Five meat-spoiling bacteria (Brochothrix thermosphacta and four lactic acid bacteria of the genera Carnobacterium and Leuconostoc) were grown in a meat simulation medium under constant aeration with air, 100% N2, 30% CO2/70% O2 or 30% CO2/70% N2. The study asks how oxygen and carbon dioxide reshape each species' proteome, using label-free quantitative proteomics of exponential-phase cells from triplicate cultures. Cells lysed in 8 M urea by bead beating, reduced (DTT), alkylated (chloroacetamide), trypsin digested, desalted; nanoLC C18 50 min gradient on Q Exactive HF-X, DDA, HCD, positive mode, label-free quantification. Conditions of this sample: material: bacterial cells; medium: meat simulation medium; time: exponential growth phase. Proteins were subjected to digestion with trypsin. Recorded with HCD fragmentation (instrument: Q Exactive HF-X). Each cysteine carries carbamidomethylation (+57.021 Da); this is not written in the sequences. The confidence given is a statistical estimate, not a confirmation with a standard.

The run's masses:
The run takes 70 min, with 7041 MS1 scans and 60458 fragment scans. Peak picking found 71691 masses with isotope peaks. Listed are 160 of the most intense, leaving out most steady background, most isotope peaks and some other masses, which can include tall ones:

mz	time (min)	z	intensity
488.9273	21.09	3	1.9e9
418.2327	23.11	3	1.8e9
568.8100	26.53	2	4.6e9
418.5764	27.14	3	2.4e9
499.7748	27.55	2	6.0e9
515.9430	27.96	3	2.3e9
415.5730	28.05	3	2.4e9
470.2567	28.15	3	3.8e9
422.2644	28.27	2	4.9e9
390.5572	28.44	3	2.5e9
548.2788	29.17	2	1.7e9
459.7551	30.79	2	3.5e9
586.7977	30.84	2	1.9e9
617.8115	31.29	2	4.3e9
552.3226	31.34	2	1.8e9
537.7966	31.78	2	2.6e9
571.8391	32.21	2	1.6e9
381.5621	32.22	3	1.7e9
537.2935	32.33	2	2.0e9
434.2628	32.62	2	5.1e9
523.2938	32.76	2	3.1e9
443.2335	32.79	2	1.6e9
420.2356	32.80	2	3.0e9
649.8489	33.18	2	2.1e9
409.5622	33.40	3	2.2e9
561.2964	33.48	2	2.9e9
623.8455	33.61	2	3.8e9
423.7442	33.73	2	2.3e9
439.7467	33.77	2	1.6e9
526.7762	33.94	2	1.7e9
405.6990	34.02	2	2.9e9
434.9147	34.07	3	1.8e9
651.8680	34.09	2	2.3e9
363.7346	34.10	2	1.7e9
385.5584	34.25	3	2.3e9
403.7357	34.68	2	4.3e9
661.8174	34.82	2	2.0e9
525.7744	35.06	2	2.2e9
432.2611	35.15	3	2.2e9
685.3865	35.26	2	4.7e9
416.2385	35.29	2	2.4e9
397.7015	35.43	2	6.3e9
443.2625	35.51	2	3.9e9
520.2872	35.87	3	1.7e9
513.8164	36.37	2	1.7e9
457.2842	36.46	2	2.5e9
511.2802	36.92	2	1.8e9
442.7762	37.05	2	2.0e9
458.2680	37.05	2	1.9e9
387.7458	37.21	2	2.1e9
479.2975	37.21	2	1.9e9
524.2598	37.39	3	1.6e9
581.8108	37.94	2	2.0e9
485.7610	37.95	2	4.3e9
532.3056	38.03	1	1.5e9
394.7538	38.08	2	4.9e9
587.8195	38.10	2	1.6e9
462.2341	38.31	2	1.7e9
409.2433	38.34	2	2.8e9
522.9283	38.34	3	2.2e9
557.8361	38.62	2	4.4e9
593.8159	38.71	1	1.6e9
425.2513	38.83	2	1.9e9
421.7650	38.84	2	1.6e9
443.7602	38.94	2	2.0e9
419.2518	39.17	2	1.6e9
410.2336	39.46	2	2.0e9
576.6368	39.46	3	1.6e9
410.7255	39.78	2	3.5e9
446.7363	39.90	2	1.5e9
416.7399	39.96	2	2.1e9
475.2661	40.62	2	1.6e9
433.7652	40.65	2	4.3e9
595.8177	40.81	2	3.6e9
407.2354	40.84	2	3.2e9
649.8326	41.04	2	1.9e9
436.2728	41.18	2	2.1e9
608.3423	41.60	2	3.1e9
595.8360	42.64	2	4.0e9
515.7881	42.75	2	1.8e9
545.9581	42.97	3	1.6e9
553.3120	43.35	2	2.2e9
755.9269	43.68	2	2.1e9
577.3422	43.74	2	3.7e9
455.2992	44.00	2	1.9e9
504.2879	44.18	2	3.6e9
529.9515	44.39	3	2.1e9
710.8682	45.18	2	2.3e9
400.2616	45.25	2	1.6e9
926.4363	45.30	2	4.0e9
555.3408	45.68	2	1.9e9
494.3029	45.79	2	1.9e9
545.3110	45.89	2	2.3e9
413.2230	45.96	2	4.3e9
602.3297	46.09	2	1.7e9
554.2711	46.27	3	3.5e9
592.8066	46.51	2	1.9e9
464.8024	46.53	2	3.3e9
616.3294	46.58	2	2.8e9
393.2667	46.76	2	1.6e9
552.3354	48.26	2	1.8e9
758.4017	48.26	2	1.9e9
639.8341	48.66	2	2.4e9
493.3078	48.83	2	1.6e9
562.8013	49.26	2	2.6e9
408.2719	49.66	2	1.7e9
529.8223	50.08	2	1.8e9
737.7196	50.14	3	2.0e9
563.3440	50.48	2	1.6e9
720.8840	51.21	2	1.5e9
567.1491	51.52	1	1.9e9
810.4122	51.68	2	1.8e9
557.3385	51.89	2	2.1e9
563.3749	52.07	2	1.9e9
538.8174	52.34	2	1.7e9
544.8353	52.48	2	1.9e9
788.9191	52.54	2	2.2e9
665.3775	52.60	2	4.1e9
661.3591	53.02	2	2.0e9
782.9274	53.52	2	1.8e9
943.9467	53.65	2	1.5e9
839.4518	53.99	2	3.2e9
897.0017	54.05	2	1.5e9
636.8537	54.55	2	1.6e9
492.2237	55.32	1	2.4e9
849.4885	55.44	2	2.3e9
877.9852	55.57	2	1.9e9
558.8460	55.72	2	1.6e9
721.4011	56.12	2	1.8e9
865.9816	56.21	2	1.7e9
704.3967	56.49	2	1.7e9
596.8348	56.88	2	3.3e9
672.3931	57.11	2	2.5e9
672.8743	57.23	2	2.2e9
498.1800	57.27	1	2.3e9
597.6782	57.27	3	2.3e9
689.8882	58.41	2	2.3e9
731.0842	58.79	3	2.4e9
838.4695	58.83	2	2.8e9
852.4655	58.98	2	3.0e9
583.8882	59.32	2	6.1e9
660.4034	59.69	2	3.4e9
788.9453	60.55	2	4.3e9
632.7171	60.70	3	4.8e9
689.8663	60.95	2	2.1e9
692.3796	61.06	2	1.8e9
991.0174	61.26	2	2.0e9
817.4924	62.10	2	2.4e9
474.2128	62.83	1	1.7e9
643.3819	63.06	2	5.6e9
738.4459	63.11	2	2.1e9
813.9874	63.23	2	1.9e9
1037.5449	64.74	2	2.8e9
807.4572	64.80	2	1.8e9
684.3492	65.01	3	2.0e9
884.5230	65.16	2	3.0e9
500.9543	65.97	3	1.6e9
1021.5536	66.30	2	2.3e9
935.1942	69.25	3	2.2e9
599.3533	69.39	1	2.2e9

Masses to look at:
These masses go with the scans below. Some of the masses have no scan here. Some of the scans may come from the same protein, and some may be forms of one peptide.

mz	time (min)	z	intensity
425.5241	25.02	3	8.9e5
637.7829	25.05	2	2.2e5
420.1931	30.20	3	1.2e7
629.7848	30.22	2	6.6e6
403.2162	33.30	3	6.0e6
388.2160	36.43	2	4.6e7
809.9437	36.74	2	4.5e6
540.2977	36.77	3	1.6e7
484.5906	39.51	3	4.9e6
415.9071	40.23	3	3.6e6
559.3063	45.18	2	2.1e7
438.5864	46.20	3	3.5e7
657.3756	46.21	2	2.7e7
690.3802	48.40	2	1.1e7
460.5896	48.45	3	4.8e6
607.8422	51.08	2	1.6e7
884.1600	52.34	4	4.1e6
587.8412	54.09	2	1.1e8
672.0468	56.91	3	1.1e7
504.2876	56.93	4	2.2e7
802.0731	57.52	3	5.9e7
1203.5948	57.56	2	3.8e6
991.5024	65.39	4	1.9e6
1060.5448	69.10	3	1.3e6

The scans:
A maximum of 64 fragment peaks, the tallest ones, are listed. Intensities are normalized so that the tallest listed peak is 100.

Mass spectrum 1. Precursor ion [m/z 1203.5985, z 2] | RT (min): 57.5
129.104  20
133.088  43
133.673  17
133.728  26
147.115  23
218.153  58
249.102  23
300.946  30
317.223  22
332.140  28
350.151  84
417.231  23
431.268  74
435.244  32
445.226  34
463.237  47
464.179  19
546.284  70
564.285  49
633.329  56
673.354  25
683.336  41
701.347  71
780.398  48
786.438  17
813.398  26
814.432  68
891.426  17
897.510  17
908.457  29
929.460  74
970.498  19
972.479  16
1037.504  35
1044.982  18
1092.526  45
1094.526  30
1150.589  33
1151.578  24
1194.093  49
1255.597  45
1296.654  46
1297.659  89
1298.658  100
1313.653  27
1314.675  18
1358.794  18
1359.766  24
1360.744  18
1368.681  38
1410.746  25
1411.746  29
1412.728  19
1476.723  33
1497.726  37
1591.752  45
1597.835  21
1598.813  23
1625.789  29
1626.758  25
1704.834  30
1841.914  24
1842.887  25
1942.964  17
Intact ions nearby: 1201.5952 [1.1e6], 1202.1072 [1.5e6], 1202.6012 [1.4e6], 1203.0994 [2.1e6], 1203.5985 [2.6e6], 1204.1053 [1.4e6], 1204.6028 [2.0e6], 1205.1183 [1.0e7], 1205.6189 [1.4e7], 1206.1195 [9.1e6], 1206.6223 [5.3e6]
Interpreted peaks: 147.115: y1 +K, 218.153: y2 +A, 1296.654: y13, 1297.659: y13 13C, 1298.658: y13 13C2
ID: MQGYDTLWLPGMDHAGIATQAK picked at isotope +2 (40%); or YEGNYQIYLENKAMREEQK (15%)
The fragments do not clearly separate these candidates.
Protein: Valine--tRNA ligase (valS, A0AAW8RCY7, Carnobacterium divergens), if the peptide is right

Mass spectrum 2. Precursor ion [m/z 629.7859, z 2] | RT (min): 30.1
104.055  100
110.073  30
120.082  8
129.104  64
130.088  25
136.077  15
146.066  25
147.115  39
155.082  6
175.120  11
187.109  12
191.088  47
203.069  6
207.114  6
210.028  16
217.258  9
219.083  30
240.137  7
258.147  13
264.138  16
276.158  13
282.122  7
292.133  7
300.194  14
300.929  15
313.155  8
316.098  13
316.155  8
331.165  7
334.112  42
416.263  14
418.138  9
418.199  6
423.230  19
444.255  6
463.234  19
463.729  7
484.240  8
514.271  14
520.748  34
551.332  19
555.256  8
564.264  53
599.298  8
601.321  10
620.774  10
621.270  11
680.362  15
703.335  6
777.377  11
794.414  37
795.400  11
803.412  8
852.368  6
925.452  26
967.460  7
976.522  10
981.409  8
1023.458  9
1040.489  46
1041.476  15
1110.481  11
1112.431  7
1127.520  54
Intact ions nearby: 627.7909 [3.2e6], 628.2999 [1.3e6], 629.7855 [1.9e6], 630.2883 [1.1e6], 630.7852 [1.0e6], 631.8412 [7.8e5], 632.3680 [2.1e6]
Interpreted peaks: 147.115: y1 +K, 276.158: y2 +E, 423.230: y3 +F, 551.332: y4 +K, 680.362: y5 +E, 794.414: y6 +N, 925.452: y7 +M, 463.234: y7 2+, 1040.489: y8 +D, 520.748: y8 2+, 1127.520: y9 +S, 564.264: y9 2+, 219.083: b2 +MS, 334.112: b3 +D, 129.104: y1-H2O, 130.088: y1-NH3, 258.147: y2-H2O, 1023.458: y8-NH3, 1110.481: y9-NH3, 555.256: y9-H2O 2+, 316.098: b3-H2O, 191.088: a2, 620.774: precursor-H2O 2+, 621.270: precursor-NH3 2+, 203.069: int. SD, 104.055: imm(M), 120.082: imm(F)
ID: MSDMNEKFEK (99%)
Protein: ABC transporter (CNY62_05450, A0A1D2KLY8)

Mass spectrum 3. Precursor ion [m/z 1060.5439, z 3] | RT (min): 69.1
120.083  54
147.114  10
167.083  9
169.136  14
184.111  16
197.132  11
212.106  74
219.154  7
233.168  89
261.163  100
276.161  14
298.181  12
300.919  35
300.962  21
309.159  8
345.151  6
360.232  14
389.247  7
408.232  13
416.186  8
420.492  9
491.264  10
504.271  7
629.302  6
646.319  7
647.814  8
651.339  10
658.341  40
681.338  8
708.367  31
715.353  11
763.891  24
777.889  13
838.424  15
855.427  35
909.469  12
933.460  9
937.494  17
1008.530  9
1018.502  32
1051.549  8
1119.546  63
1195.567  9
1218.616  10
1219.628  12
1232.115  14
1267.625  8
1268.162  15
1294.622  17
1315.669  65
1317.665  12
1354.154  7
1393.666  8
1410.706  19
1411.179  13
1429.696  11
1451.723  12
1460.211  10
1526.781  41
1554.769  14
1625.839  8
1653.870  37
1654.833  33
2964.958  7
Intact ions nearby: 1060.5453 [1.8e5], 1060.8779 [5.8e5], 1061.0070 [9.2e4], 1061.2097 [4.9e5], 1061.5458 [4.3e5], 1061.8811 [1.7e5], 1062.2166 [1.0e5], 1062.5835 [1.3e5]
Interpreted peaks: 147.114: y1 +K, 276.161: y2 +E, 389.247: y3 +I, 504.271: y4 +D, 651.339: y5 +F, 708.367: y6 +G, 855.427: y7 +F, 1018.502: y8 +Y, 1119.546: y9 +T, 1218.616: y10 +V, 1315.669: y11 +P, 658.341: y11 2+, 1429.696: y12 +N, 715.353: y12 2+, 1526.781: y13 +P, 763.891: y13 2+, 1625.839: y14 +V, 1232.115: y21 2+, 1267.625: y22 2+ +A, 1410.706: y25 2+ +NGD, 1460.211: y26 2+ +V, 261.163: b2 +LF, 360.232: b3 +V, 646.319: b6 +NGD, 1554.769: b14, 777.889: b14 2+, 1653.870: b15 +V, 1451.723: y26-NH3 2+, 629.302: b6-NH3, 909.469: b9-H2O, 233.168: a2, 169.136: int. VP-CO, 184.111: int. PN-CO, 197.132: int. VP, 212.106: int. PN, 298.181: int. PVT, 309.159: int. PNP, 120.083: imm(F), 1219.628: y10 13C
ID: LFVNGDAPIFHDLDVPNPVTYFGFDIEK (99%)
Protein: Lipid II isoglutaminyl synthase (glutamine-hydrolyzing) subunit MurT (murT, A0A1D2LSK5)

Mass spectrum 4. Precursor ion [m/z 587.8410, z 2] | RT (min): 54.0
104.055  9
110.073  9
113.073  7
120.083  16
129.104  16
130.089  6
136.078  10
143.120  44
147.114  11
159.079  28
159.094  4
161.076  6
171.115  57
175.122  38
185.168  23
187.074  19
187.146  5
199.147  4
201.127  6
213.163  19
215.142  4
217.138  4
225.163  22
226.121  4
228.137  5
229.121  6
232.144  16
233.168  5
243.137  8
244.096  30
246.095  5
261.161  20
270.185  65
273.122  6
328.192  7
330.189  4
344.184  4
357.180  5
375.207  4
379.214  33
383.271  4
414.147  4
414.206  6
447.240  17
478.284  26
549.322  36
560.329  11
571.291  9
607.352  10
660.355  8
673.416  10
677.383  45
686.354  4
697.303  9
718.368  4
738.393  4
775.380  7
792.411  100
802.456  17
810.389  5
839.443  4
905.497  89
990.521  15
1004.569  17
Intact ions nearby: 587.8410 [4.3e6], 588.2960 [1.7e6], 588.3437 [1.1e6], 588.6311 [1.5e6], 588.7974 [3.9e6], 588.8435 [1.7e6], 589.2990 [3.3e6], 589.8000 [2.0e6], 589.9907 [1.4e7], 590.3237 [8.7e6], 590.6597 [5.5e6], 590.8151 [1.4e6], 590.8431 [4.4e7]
Interpreted peaks: 175.122: y1 +R, 232.144: y2 +G, 379.214: y3 +F, 478.284: y4 +V, 549.322: y5 +A, 677.383: y6 +Q, 792.411: y7 +D, 905.497: y8 +L, 1004.569: y9 +V, 171.115: b2 +GL, 270.185: b3 +V, 383.271: b4 +L, 660.355: y6-NH3, 775.380: y7-NH3, 143.120: a2, 185.168: int. LV-CO, 201.127: int. LD-CO, 213.163: int. LV, 229.121: int. LD, 328.192: int. VLD, 357.180: int. LDQ, 375.207: int. AVFG, 414.206: int. DQAV, 120.083: imm(F)
ID: GLVLDQAVFGR (99%)
Protein: Lipid II isoglutaminyl synthase (glutamine-hydrolyzing) subunit MurT (murT, A0A1D2LSK5)
Likely also present: DAGMELLWNK (2+), giving 147.114: y1, 187.074: b2, 244.096: b3, 261.161: y2, 447.240: y3, 560.329: y4, 673.416: y5, 802.456: y6, 990.521: y8

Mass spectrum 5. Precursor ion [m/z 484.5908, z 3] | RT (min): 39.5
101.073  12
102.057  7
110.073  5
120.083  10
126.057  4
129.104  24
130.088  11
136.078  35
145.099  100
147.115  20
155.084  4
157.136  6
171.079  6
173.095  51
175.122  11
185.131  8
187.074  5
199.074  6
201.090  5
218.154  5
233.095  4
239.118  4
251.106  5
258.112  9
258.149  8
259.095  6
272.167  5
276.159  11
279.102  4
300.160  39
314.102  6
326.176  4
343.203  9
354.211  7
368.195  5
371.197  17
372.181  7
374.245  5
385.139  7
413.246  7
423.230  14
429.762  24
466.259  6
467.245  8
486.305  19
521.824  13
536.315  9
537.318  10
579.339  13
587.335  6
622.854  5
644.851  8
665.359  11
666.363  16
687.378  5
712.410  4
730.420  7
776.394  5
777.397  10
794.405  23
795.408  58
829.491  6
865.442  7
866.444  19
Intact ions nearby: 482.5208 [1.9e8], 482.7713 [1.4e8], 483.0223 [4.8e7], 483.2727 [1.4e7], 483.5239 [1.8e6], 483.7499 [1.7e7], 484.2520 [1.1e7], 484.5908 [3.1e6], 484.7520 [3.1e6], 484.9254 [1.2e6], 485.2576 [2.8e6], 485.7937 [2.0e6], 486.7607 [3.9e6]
Interpreted peaks: 147.115: y1 +K, 374.245: y4 +GGL, 730.420: y7 +ENL, 829.491: y8 +V, 587.335: y11 2+ +TDK, 644.851: y12 2+ +D, 279.102: b2 +YD, 129.104: y1-H2O, 130.088: y1-NH3, 712.410: y7-H2O, 251.106: a2, 102.057: imm(E), 136.078: imm(Y)
ID: YDTDKVENLGGLK (90%)
Protein: ABC transporter (CNY62_05450, A0A1D2KLY8)
Likely also present: TAEELFEK (2+), giving 173.095: b2, 276.159: y2, 423.230: y3, 536.315: y4, 665.359: y5, 794.405: y6, 865.442: y7

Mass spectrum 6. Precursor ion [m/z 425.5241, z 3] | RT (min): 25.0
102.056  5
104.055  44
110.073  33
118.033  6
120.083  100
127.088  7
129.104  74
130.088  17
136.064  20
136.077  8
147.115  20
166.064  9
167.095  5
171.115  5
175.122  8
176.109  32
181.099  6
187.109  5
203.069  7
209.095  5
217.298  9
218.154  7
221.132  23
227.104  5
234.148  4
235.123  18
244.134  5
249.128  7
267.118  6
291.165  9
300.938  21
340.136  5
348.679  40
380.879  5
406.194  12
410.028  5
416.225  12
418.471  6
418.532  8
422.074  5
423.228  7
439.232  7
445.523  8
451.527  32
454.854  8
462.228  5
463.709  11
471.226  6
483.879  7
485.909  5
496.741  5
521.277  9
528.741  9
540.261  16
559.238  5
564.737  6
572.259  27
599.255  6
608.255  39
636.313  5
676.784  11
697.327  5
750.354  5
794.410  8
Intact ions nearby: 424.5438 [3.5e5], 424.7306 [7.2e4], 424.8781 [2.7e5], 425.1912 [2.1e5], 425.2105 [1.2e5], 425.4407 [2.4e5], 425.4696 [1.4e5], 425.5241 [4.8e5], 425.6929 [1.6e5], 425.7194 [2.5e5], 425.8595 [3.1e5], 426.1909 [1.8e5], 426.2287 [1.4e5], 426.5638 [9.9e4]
Relative to scan 2, the neutral mass is about 15.99 Da heavier. Shared peaks include scan 2's y1, y3 and y6. Moved by the same mass, divided by the ion's charge: that scan's y7 2+ to 471.226, y8 2+ to 528.741, y9 2+ to 572.259.
Interpreted peaks: 147.115: y1 +K, 423.228: y3 +FE, 794.410: y6 +NEK, 471.226: y7 2+ +M(+15.99), 528.741: y8 2+ +D, 572.259: y9 2+ +S, 129.104: y1-H2O, 130.088: y1-NH3, 462.228: y7-H2O 2+, 496.741: y8-CH4SO 2+, 540.261: y9-CH4SO 2+, 102.056: imm(E), 104.055: imm(M), 120.083: imm(F)
ID: MSDM(+15.99)NEKFEK (99%)
Protein: ABC transporter (CNY62_05450, A0A1D2KLY8)

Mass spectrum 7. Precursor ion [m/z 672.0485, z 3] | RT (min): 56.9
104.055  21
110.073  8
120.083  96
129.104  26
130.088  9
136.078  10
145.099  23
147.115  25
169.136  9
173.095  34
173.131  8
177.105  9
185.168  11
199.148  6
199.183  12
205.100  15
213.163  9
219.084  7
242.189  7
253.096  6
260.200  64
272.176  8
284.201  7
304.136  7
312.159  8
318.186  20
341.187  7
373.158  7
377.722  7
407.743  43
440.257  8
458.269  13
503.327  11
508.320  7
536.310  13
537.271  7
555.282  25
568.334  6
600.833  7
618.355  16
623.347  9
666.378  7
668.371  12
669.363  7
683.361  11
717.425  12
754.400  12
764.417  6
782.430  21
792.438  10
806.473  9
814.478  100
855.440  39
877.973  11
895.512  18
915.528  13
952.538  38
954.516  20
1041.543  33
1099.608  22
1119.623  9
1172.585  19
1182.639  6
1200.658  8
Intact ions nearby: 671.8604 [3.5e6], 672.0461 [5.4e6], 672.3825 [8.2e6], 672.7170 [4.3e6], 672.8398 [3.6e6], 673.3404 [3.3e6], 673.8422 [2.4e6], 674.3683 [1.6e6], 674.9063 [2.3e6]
Interpreted peaks: 147.115: y1 +K, 260.200: y2 +L, 503.327: y4 +KD, 618.355: y5 +D, 717.425: y6 +V, 814.478: y7 +P, 407.743: y7 2+, 915.528: y8 +T, 458.269: y8 2+, 1119.623: y10 +GF, 792.438: y14 2+, 205.100: b2 +FG, 318.186: b3 +L, 568.334: b5 +IH, 683.361: b6 +D, 782.430: b7 +V, 895.512: b8 +L, 952.538: b9 +G, 1099.608: b10 +F, 1200.658: b11 +T, 600.833: b11 2+, 877.973: b16 2+, 129.104: y1-H2O, 130.088: y1-NH3, 242.189: y2-H2O, 764.417: b7-H2O, 1182.639: b11-H2O, 177.105: a2, 666.378: precursor-NH3 3+, 185.168: int. VL-CO, 213.163: int. VL, 253.096: int. HD, 284.201: int. GLI, 312.159: int. PVD, 440.257: int. PVDK, 555.282: int. PVDKD, 668.371: int. PVDKDL, 110.073: imm(H), 120.083: imm(F)
ID: FGLIHDVLGFTPVDKDLK (99%)
Protein: ABC transporter (CNY62_05450, A0A1D2KLY8)
Likely also present: TAMSVTMDFLTK (2+), giving 173.095: b2, 304.136: b3, 508.320: y4, 623.347: y5, 855.440: y7, 954.516: y8, 1041.543: y9, 1172.585: y10

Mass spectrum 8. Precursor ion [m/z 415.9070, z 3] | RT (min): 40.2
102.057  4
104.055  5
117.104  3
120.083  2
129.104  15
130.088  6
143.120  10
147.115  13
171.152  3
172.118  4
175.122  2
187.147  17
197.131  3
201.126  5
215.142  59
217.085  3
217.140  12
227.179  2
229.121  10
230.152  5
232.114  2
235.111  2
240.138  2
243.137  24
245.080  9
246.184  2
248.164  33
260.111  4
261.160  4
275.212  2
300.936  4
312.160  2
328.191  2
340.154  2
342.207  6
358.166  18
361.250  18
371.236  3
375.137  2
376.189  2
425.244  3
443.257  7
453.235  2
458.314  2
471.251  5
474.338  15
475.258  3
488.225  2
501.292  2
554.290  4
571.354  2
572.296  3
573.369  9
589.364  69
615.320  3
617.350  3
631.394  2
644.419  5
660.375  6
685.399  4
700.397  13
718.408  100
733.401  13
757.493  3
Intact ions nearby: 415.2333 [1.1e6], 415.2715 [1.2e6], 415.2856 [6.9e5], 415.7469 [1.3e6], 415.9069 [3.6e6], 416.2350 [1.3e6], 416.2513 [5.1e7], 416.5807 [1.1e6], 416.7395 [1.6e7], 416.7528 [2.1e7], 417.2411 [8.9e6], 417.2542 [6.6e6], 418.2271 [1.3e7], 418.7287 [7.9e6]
Interpreted peaks: 147.115: y1 +K, 275.212: y2 +K, 644.419: y6, 501.292: y9 2+ +DEI, 129.104: y1-H2O, 130.088: y1-NH3, 217.140: a2, 102.057: imm(E), 104.055: imm(M)
ID: MIDEIGNVVKK (90%)
Protein: ABC transporter (CNY62_05450, A0A1D2KLY8)

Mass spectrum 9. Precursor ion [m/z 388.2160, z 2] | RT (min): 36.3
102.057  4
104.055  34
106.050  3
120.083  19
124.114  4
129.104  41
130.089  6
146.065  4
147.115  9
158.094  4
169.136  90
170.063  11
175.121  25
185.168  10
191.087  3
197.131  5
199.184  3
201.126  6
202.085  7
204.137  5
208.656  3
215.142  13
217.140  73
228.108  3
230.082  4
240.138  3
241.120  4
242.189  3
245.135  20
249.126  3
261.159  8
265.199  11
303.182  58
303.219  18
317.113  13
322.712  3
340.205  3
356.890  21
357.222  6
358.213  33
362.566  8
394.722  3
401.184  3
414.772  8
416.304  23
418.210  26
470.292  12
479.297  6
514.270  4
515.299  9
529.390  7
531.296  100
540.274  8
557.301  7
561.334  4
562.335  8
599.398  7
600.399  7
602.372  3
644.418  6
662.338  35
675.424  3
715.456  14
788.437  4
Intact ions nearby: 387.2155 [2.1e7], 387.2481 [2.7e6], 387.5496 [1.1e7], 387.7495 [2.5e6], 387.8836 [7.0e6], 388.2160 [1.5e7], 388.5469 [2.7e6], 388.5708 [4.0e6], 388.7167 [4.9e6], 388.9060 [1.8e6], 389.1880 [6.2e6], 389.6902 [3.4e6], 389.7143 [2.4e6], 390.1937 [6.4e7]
Interpreted peaks: 175.121: y1 +R, 303.182: y3 +GA, 418.210: y4 +D, 531.296: y5 +L, 662.338: y6 +M, 245.135: b2 +LM, 158.094: y1-NH3, 401.184: y4-NH3, 514.270: y5-NH3, 217.140: a2, 104.055: imm(M)
ID: LMLDGAR (99%)
Protein: Lipid II isoglutaminyl synthase (glutamine-hydrolyzing) subunit MurT (murT, A0A1D2LSK5)

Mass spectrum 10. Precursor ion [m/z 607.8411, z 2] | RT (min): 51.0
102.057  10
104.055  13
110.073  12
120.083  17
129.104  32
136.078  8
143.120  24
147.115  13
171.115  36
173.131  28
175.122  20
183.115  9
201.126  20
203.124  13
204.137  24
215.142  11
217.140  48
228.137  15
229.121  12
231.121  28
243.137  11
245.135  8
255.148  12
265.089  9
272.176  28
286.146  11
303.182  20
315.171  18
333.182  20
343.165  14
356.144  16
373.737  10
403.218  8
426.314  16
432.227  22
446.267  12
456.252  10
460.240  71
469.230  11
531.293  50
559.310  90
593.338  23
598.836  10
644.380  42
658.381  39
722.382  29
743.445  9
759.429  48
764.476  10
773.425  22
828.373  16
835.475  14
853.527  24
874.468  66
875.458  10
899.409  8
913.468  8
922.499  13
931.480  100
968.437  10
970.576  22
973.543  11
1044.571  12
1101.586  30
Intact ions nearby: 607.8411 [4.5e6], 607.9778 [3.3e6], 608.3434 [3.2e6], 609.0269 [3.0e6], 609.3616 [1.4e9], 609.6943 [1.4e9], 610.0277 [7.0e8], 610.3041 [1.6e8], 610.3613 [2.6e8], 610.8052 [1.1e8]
Interpreted peaks: 175.122: y1 +R, 272.176: y2 +P, 403.218: y3 +M, 460.240: y4 +G, 559.310: y5 +V, 658.381: y6 +V, 759.429: y7 +T, 931.480: y9 +GD, 1044.571: y10 +L, 1101.586: y11 +G, 171.115: b2 +LG, 456.252: b5 +LGD, 255.148: y2-NH3, 913.468: y9-H2O, 143.120: a2, 598.836: precursor-H2O 2+, 228.137: int. GLG, 286.146: int. LGD, 343.165: int. GLGD, 104.055: imm(M)
ID: LGLGDTVVGMPR (99%)
Protein: ABC transporter (CNY62_05450, A0A1D2KLY8)
Likely also present: MSHISTGGGASLEFIEGK (3+), giving 147.115: y1, 204.137: y2, 333.182: y3, 356.144: b3, 446.267: y4, 469.230: b4, 593.338: y5, 722.382: y6, 828.373: b9, 922.499: y8

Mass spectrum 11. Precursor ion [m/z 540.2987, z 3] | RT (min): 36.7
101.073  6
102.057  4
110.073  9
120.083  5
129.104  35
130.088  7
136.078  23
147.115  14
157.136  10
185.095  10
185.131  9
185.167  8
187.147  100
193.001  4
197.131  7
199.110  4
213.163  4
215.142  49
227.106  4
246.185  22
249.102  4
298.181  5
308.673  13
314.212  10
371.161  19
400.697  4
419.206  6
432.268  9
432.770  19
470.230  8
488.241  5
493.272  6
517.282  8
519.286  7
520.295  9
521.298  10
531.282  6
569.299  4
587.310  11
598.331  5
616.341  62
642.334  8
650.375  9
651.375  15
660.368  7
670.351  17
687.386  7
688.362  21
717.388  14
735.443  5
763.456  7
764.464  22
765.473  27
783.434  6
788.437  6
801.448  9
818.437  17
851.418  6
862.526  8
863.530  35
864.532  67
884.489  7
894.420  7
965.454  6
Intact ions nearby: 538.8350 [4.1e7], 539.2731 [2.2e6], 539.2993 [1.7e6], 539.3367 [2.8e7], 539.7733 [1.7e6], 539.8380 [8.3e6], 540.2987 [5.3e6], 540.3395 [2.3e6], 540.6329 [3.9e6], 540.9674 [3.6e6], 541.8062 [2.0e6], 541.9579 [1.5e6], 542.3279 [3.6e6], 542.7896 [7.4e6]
Interpreted peaks: 147.115: y1 +K, 246.185: y2 +V, 519.286: y5 +TGD, 616.341: y6 +P, 308.673: y6 2+, 717.388: y7 +T, 818.437: y8 +T, 488.241: b4, 587.310: b5 +V, 688.362: b6 +T, 801.448: b7 +I, 129.104: y1-H2O, 130.088: y1-NH3, 598.331: y6-H2O, 185.095: b3-H2O 2+, 470.230: b4-H2O, 569.299: b5-H2O, 670.351: b6-H2O, 783.434: b7-H2O, 884.489: b8-H2O, 493.272: b9-H2O 2+, 660.368: a6, 371.161: int. PTGD, 102.057: imm(E)
ID: KEETVTITTPTGDVK (99%)
Protein: ABC transporter (CNY62_05450, A0A1D2KLY8)
Likely also present: TIVLYRPSK (2+), giving 215.142: b2, 314.212: b3, 650.375: y5, 763.456: y6, 862.526: y7

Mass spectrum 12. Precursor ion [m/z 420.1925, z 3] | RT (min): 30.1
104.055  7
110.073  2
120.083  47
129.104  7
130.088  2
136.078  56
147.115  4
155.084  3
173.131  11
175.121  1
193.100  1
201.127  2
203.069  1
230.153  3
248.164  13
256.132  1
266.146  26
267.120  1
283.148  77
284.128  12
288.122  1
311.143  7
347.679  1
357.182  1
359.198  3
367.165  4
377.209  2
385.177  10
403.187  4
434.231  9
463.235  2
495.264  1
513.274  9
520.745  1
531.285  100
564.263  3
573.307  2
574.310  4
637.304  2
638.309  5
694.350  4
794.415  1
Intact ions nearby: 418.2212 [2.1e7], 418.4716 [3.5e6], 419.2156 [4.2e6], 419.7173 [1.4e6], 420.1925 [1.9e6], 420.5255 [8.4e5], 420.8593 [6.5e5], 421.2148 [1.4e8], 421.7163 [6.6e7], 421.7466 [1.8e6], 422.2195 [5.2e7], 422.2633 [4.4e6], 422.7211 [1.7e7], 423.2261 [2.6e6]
The same neutral mass as scan 2, in a different charge state and at about the same time. Recurring here: scan 2's y1, y6, y7 2+, y8 2+ and y9 2+.
Interpreted peaks: 147.115: y1 +K, 794.415: y6, 463.235: y7 2+ +M, 520.745: y8 2+ +D, 564.263: y9 2+ +S, 129.104: y1-H2O, 130.088: y1-NH3, 104.055: imm(M), 120.083: imm(F)
ID: MSDMNEKFEK (90%)
Protein: ABC transporter (CNY62_05450, A0A1D2KLY8)

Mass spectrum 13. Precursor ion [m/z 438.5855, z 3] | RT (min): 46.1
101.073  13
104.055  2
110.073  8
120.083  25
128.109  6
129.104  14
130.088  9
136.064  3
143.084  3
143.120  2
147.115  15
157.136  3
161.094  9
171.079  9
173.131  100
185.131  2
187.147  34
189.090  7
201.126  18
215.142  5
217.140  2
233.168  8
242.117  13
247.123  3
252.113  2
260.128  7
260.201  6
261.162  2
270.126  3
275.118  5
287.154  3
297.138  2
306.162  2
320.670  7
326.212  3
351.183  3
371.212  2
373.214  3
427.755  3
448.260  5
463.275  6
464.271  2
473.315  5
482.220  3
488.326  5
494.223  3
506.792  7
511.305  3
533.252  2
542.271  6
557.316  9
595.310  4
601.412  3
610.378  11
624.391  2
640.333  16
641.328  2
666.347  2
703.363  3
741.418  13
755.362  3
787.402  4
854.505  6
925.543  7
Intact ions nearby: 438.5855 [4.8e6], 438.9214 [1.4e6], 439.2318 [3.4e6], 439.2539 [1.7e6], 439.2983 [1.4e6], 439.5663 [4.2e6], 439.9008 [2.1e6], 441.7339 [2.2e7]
Interpreted peaks: 147.115: y1 +K, 260.201: y2 +L, 473.315: y4 +NV, 610.378: y5 +H, 741.418: y6 +M, 371.212: y6 2+, 854.505: y7 +L, 427.755: y7 2+, 925.543: y8 +A, 463.275: y8 2+, 506.792: y9 2+ +S, 557.316: y10 2+ +T, 201.126: b2 +TV, 129.104: y1-H2O, 130.088: y1-NH3, 173.131: a2, 157.136: int. AL-CO, 161.094: int. TS-CO, 171.079: int. TS-H2O, 185.131: int. AL, 189.090: int. TS, 242.117: int. TSA-H2O, 252.113: int. HN, 260.128: int. TSA, 351.183: int. HNV, 373.214: int. TSAL, 464.271: int. HNVL, 104.055: imm(M), 110.073: imm(H)
ID: TVTSALMHNVLK (99%)
Protein: Lipid II isoglutaminyl synthase (glutamine-hydrolyzing) subunit MurT (murT, A0A1D2LSK5)

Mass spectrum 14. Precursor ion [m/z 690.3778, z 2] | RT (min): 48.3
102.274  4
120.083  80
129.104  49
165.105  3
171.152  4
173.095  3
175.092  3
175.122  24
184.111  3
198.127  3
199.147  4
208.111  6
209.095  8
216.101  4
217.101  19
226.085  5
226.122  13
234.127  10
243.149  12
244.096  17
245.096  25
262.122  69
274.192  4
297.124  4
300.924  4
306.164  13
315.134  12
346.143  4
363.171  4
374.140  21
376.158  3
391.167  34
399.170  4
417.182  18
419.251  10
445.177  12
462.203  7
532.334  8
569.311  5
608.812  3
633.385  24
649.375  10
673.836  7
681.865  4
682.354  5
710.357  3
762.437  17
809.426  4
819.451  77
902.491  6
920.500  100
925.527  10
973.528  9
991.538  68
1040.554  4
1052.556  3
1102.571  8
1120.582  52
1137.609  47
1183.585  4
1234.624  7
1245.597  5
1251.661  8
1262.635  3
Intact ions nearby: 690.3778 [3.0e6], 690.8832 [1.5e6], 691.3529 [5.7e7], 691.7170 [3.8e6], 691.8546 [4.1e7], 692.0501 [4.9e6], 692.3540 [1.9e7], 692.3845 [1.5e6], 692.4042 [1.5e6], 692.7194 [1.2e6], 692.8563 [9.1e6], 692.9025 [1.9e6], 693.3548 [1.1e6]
Interpreted peaks: 175.122: y1 +R, 649.375: y5, 925.527: y7 +YI, 1040.554: y8 +D, 1137.609: y9 +P, 569.311: y9 2+, 1251.661: y10 +N, 243.149: b2 +KN, 1120.582: y9-NH3, 1234.624: y10-NH3, 226.122: b2-NH3, 681.865: precursor-NH3 2+, 376.158: int. PDY, 120.083: imm(F)
ID: KNPDYIFVIDR (98%)
Protein: ABC transporter (CNY62_05450, A0A1D2KLY8)
Likely also present: FNEATGETLLMR (2+), giving 262.122: b2, 306.164: y2, 391.167: b3, 419.251: y3, 462.203: b4, 532.334: y4, 633.385: y5, 819.451: y7, 920.500: y8, 991.538: y9

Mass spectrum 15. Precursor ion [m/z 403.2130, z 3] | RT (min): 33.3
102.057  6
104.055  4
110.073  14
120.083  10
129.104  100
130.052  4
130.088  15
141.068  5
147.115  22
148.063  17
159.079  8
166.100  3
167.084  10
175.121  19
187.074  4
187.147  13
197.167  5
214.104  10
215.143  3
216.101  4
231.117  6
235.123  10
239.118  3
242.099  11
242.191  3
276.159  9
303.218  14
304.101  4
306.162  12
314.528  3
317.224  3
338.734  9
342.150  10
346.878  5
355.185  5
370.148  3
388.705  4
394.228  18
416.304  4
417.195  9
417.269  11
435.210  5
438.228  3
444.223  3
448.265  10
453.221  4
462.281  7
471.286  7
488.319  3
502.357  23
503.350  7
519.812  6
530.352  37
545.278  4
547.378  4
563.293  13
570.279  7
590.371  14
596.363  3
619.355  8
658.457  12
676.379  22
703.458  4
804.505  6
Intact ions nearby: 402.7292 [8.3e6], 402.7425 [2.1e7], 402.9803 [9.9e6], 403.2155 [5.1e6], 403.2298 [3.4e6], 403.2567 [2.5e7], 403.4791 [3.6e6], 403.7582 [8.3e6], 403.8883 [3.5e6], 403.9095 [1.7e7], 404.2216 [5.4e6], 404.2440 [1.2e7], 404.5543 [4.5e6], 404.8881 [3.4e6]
Interpreted peaks: no ion series assigned
ID: unknown

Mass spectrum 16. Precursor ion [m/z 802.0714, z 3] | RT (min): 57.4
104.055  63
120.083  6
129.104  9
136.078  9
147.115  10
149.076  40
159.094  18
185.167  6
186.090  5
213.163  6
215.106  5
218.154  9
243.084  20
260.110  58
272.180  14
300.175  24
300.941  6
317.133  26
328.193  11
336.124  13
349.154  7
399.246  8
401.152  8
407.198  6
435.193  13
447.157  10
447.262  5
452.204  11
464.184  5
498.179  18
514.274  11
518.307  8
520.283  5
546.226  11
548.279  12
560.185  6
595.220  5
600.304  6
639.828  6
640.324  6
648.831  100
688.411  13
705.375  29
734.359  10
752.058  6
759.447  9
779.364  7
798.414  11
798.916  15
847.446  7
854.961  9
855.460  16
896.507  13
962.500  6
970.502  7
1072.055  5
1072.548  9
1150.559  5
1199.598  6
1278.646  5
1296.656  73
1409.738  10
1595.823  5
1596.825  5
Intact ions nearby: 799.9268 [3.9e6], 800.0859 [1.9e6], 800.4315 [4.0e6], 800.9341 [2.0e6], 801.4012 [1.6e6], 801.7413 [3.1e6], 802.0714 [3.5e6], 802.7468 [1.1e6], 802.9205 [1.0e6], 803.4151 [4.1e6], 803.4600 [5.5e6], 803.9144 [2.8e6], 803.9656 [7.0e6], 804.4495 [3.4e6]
Interpreted peaks: 147.115: y1 +K, 218.154: y2 +A, 447.262: y4 +TQ, 688.411: y7 +GIA, 759.447: y8 +A, 896.507: y9 +H, 1199.598: y12 +GMD, 600.304: y12 2+, 1296.656: y13 +P, 648.831: y13 2+, 1409.738: y14 +L, 705.375: y14 2+, 1595.823: y15 +W, 798.414: y15 2+, 854.961: y16 2+ +L, 260.110: b2 +MQ, 317.133: b3 +G, 129.104: y1-H2O, 1278.646: y13-H2O, 639.828: y13-H2O 2+, 640.324: y13-NH3 2+, 243.084: b2-NH3, 186.090: int. QG, 272.180: int. LW-CO, 300.175: int. LW, 336.124: int. GYD, 349.154: int. QGY, 401.152: int. PGMD, 464.184: int. QGYD, 104.055: imm(M), 136.078: imm(Y), 159.094: imm(W), 798.916: y15 2+ 13C, 855.460: y16 2+ 13C, 1596.825: y15 13C
ID: MQGYDTLWLPGMDHAGIATQAK (90%)
Protein: Valine--tRNA ligase (valS, A0AAW8RCY7, Carnobacterium divergens)

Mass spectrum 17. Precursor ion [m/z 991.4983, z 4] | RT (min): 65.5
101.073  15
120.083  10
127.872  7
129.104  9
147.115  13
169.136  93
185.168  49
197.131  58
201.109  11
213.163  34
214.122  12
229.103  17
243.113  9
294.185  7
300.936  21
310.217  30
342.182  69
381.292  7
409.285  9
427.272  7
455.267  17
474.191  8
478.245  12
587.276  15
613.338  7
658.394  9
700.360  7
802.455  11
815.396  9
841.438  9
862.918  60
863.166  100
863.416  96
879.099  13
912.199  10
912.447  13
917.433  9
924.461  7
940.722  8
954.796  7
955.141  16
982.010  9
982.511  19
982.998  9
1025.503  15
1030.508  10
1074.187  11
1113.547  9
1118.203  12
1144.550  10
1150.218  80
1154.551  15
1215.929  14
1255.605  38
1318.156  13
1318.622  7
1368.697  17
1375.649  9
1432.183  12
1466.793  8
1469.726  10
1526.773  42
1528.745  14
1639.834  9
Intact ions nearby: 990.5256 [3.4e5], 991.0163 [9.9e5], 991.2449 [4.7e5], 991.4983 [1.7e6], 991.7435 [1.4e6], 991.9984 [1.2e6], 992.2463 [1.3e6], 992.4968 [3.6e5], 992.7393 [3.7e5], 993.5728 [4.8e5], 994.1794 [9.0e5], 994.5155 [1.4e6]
Interpreted peaks: no ion series assigned
ID: unidentified

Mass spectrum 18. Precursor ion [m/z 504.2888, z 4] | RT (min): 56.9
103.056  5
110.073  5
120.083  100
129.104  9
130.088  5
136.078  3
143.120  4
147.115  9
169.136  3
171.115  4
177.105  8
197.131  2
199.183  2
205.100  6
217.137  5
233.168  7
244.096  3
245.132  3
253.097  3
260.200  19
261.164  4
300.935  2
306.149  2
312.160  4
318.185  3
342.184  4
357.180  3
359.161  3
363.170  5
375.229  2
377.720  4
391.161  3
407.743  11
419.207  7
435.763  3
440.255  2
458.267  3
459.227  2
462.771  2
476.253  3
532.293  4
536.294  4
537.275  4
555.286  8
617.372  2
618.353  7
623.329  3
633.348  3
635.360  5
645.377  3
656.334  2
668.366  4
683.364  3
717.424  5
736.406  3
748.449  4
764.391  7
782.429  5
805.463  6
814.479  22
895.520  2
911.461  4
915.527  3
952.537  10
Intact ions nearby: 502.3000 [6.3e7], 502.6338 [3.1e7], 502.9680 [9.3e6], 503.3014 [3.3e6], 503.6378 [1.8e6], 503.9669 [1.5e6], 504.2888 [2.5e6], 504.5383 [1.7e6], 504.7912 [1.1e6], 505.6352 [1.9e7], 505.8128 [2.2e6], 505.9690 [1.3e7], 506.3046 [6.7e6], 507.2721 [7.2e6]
The same neutral mass as scan 7, at another charge and at about the same time. The peaks in common include that scan's y1, y2, y5, y6, y7, y7 2+, y8 and y8 2+.
Interpreted peaks: 147.115: y1 +K, 260.200: y2 +L, 375.229: y3 +D, 618.353: y5 +DK, 717.424: y6 +V, 814.479: y7 +P, 407.743: y7 2+, 915.527: y8 +T, 458.267: y8 2+, 205.100: b2 +FG, 318.185: b3 +L, 683.364: b6 +IHD, 342.184: b6 2+, 782.429: b7 +V, 895.520: b8 +L, 952.537: b9 +G, 129.104: y1-H2O, 130.088: y1-NH3, 177.105: a2, 143.120: int. GL-CO, 169.136: int. PV-CO, 171.115: int. GL, 197.131: int. PV, 253.097: int. HD, 306.149: int. GFT, 312.160: int. PVD, 359.161: int. DKD, 440.255: int. PVDK, 555.286: int. PVDKD, 668.366: int. PVDKDL, 110.073: imm(H), 120.083: imm(F)
ID: FGLIHDVLGFTPVDKDLK (99%)
Protein: ABC transporter (CNY62_05450, A0A1D2KLY8)

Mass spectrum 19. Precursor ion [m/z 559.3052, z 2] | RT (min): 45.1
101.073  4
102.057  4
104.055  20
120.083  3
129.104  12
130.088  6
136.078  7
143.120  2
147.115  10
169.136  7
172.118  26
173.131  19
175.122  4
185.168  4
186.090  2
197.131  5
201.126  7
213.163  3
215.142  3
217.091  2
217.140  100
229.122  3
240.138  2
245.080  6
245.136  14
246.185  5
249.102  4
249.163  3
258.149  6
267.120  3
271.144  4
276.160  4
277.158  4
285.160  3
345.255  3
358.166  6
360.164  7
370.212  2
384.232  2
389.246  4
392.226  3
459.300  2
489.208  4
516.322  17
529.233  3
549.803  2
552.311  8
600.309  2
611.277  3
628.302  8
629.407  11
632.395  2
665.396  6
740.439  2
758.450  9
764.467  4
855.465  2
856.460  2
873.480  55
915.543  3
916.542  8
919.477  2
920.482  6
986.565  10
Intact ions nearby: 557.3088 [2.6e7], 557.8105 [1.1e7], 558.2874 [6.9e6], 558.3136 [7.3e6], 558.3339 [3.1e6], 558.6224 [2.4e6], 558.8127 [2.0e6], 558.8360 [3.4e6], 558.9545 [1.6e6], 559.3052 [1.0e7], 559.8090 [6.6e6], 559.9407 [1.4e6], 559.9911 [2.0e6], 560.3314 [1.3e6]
Interpreted peaks: 147.115: y1 +K, 246.185: y2 +V, 345.255: y3 +V, 459.300: y4 +N, 516.322: y5 +G, 629.407: y6 +I, 758.450: y7 +E, 873.480: y8 +D, 986.565: y9 +I, 245.136: b2 +MI, 360.164: b3 +D, 489.208: b4 +E, 129.104: y1-H2O, 130.088: y1-NH3, 740.439: y7-H2O, 855.465: y8-H2O, 856.460: y8-NH3, 217.140: a2, 201.126: int. ID-CO, 229.122: int. ID, 245.080: int. DE, 271.144: int. GNV, 285.160: int. IGN, 358.166: int. IDE, 370.212: int. GNVV, 384.232: int. IGNV, 102.057: imm(E), 104.055: imm(M)
ID: MIDEIGNVVK (90%)
Protein: ABC transporter (CNY62_05450, A0A1D2KLY8)

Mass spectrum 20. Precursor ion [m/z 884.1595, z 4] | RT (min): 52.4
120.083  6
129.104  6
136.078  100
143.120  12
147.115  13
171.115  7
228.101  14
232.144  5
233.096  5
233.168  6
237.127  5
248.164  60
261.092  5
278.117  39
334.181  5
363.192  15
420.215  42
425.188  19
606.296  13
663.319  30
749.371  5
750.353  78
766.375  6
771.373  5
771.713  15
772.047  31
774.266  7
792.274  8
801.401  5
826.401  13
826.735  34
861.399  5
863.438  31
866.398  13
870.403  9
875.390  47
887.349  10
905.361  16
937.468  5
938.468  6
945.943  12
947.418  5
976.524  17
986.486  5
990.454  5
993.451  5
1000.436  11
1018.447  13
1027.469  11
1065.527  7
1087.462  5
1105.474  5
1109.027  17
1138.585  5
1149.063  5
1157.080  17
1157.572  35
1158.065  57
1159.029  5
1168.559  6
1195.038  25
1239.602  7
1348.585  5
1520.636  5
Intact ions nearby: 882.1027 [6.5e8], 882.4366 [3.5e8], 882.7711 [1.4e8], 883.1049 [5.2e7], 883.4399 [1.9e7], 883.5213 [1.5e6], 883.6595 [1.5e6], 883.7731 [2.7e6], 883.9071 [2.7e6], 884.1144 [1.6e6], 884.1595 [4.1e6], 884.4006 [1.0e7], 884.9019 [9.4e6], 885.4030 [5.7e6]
Interpreted peaks: 801.401: y12 2+, 945.943: y14 2+ +CE, 1027.469: y15 2+ +Y, 1195.038: y18 2+ +GDY, 278.117: b2 +YN, 425.188: b3 +F, 261.092: b2-NH3, 120.083: imm(F), 136.078: imm(Y)
ID: YNFITYNNLGDYYCETCDYKRPELTYR picked at isotope +2 (45%); or YNFITYN(+0.98)NLGDYYCETCDYKRPELTYR picked at isotope +1 (5%); or YNFITYNN(+0.98)LGDYYCETCDYKRPELTYR picked at isotope +1 (5%)
Deamidation and a 13C precursor both add about 1 Da.
Protein: Lipid II isoglutaminyl synthase (glutamine-hydrolyzing) subunit MurT (murT, A0A1D2LSK5), if the peptide is right

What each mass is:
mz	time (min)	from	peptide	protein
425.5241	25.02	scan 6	MSDM(+15.99)NEKFEK	ABC transporter (A0A1D2KLY8)
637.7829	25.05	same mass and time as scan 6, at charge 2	MSDM(+15.99)NEKFEK	ABC transporter (A0A1D2KLY8)
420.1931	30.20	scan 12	MSDMNEKFEK	ABC transporter (A0A1D2KLY8)
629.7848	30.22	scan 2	MSDMNEKFEK	ABC transporter (A0A1D2KLY8)
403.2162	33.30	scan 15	unknown	-
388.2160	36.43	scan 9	LMLDGAR	murT
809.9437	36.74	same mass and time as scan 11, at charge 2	KEETVTITTPTGDVK	ABC transporter (A0A1D2KLY8)
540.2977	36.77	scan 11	KEETVTITTPTGDVK	ABC transporter (A0A1D2KLY8)
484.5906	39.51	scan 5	YDTDKVENLGGLK	ABC transporter (A0A1D2KLY8)
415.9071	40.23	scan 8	MIDEIGNVVKK	ABC transporter (A0A1D2KLY8)
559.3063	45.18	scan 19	MIDEIGNVVK	ABC transporter (A0A1D2KLY8)
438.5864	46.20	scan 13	TVTSALMHNVLK	murT
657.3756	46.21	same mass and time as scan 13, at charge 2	TVTSALMHNVLK	murT
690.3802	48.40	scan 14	KNPDYIFVIDR	ABC transporter (A0A1D2KLY8)
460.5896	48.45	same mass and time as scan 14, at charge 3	KNPDYIFVIDR	ABC transporter (A0A1D2KLY8)
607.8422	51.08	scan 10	LGLGDTVVGMPR	ABC transporter (A0A1D2KLY8)
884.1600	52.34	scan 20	YNFITYNNLGDYYCETCDYKRPELTYR picked at isotope +2 (only a guess)	murT, if the peptide is right
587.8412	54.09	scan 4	GLVLDQAVFGR	murT
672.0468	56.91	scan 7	FGLIHDVLGFTPVDKDLK	ABC transporter (A0A1D2KLY8)
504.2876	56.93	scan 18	FGLIHDVLGFTPVDKDLK	ABC transporter (A0A1D2KLY8)
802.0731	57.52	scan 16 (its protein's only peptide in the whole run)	MQGYDTLWLPGMDHAGIATQAK	valS (rests on one peptide)
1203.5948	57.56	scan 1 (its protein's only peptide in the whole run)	MQGYDTLWLPGMDHAGIATQAK picked at isotope +2 (only a guess)	valS, if the peptide is right (rests on one peptide)
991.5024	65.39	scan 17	unknown	-
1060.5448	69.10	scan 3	LFVNGDAPIFHDLDVPNPVTYFGFDIEK	murT

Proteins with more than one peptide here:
- Scans 2, 5, 6, 7, 8, 10, 11, 12, 14, 18 and 19: 8 peptides of ABC transporter (CNY62_05450, A0A1D2KLY8). These scans cover residues 31-45, 67-78, 88-100, 121-130, 208-225, 241-251 and 302-312 of its 312 residues.
- Scans 3, 4, 9 and 13: 4 peptides of Lipid II isoglutaminyl synthase (glutamine-hydrolyzing) subunit MurT (murT, A0A1D2LSK5). These scans cover residues 61-72, 152-158, 165-192 and 296-306 of its 448 residues. Scan 20 may belong here too.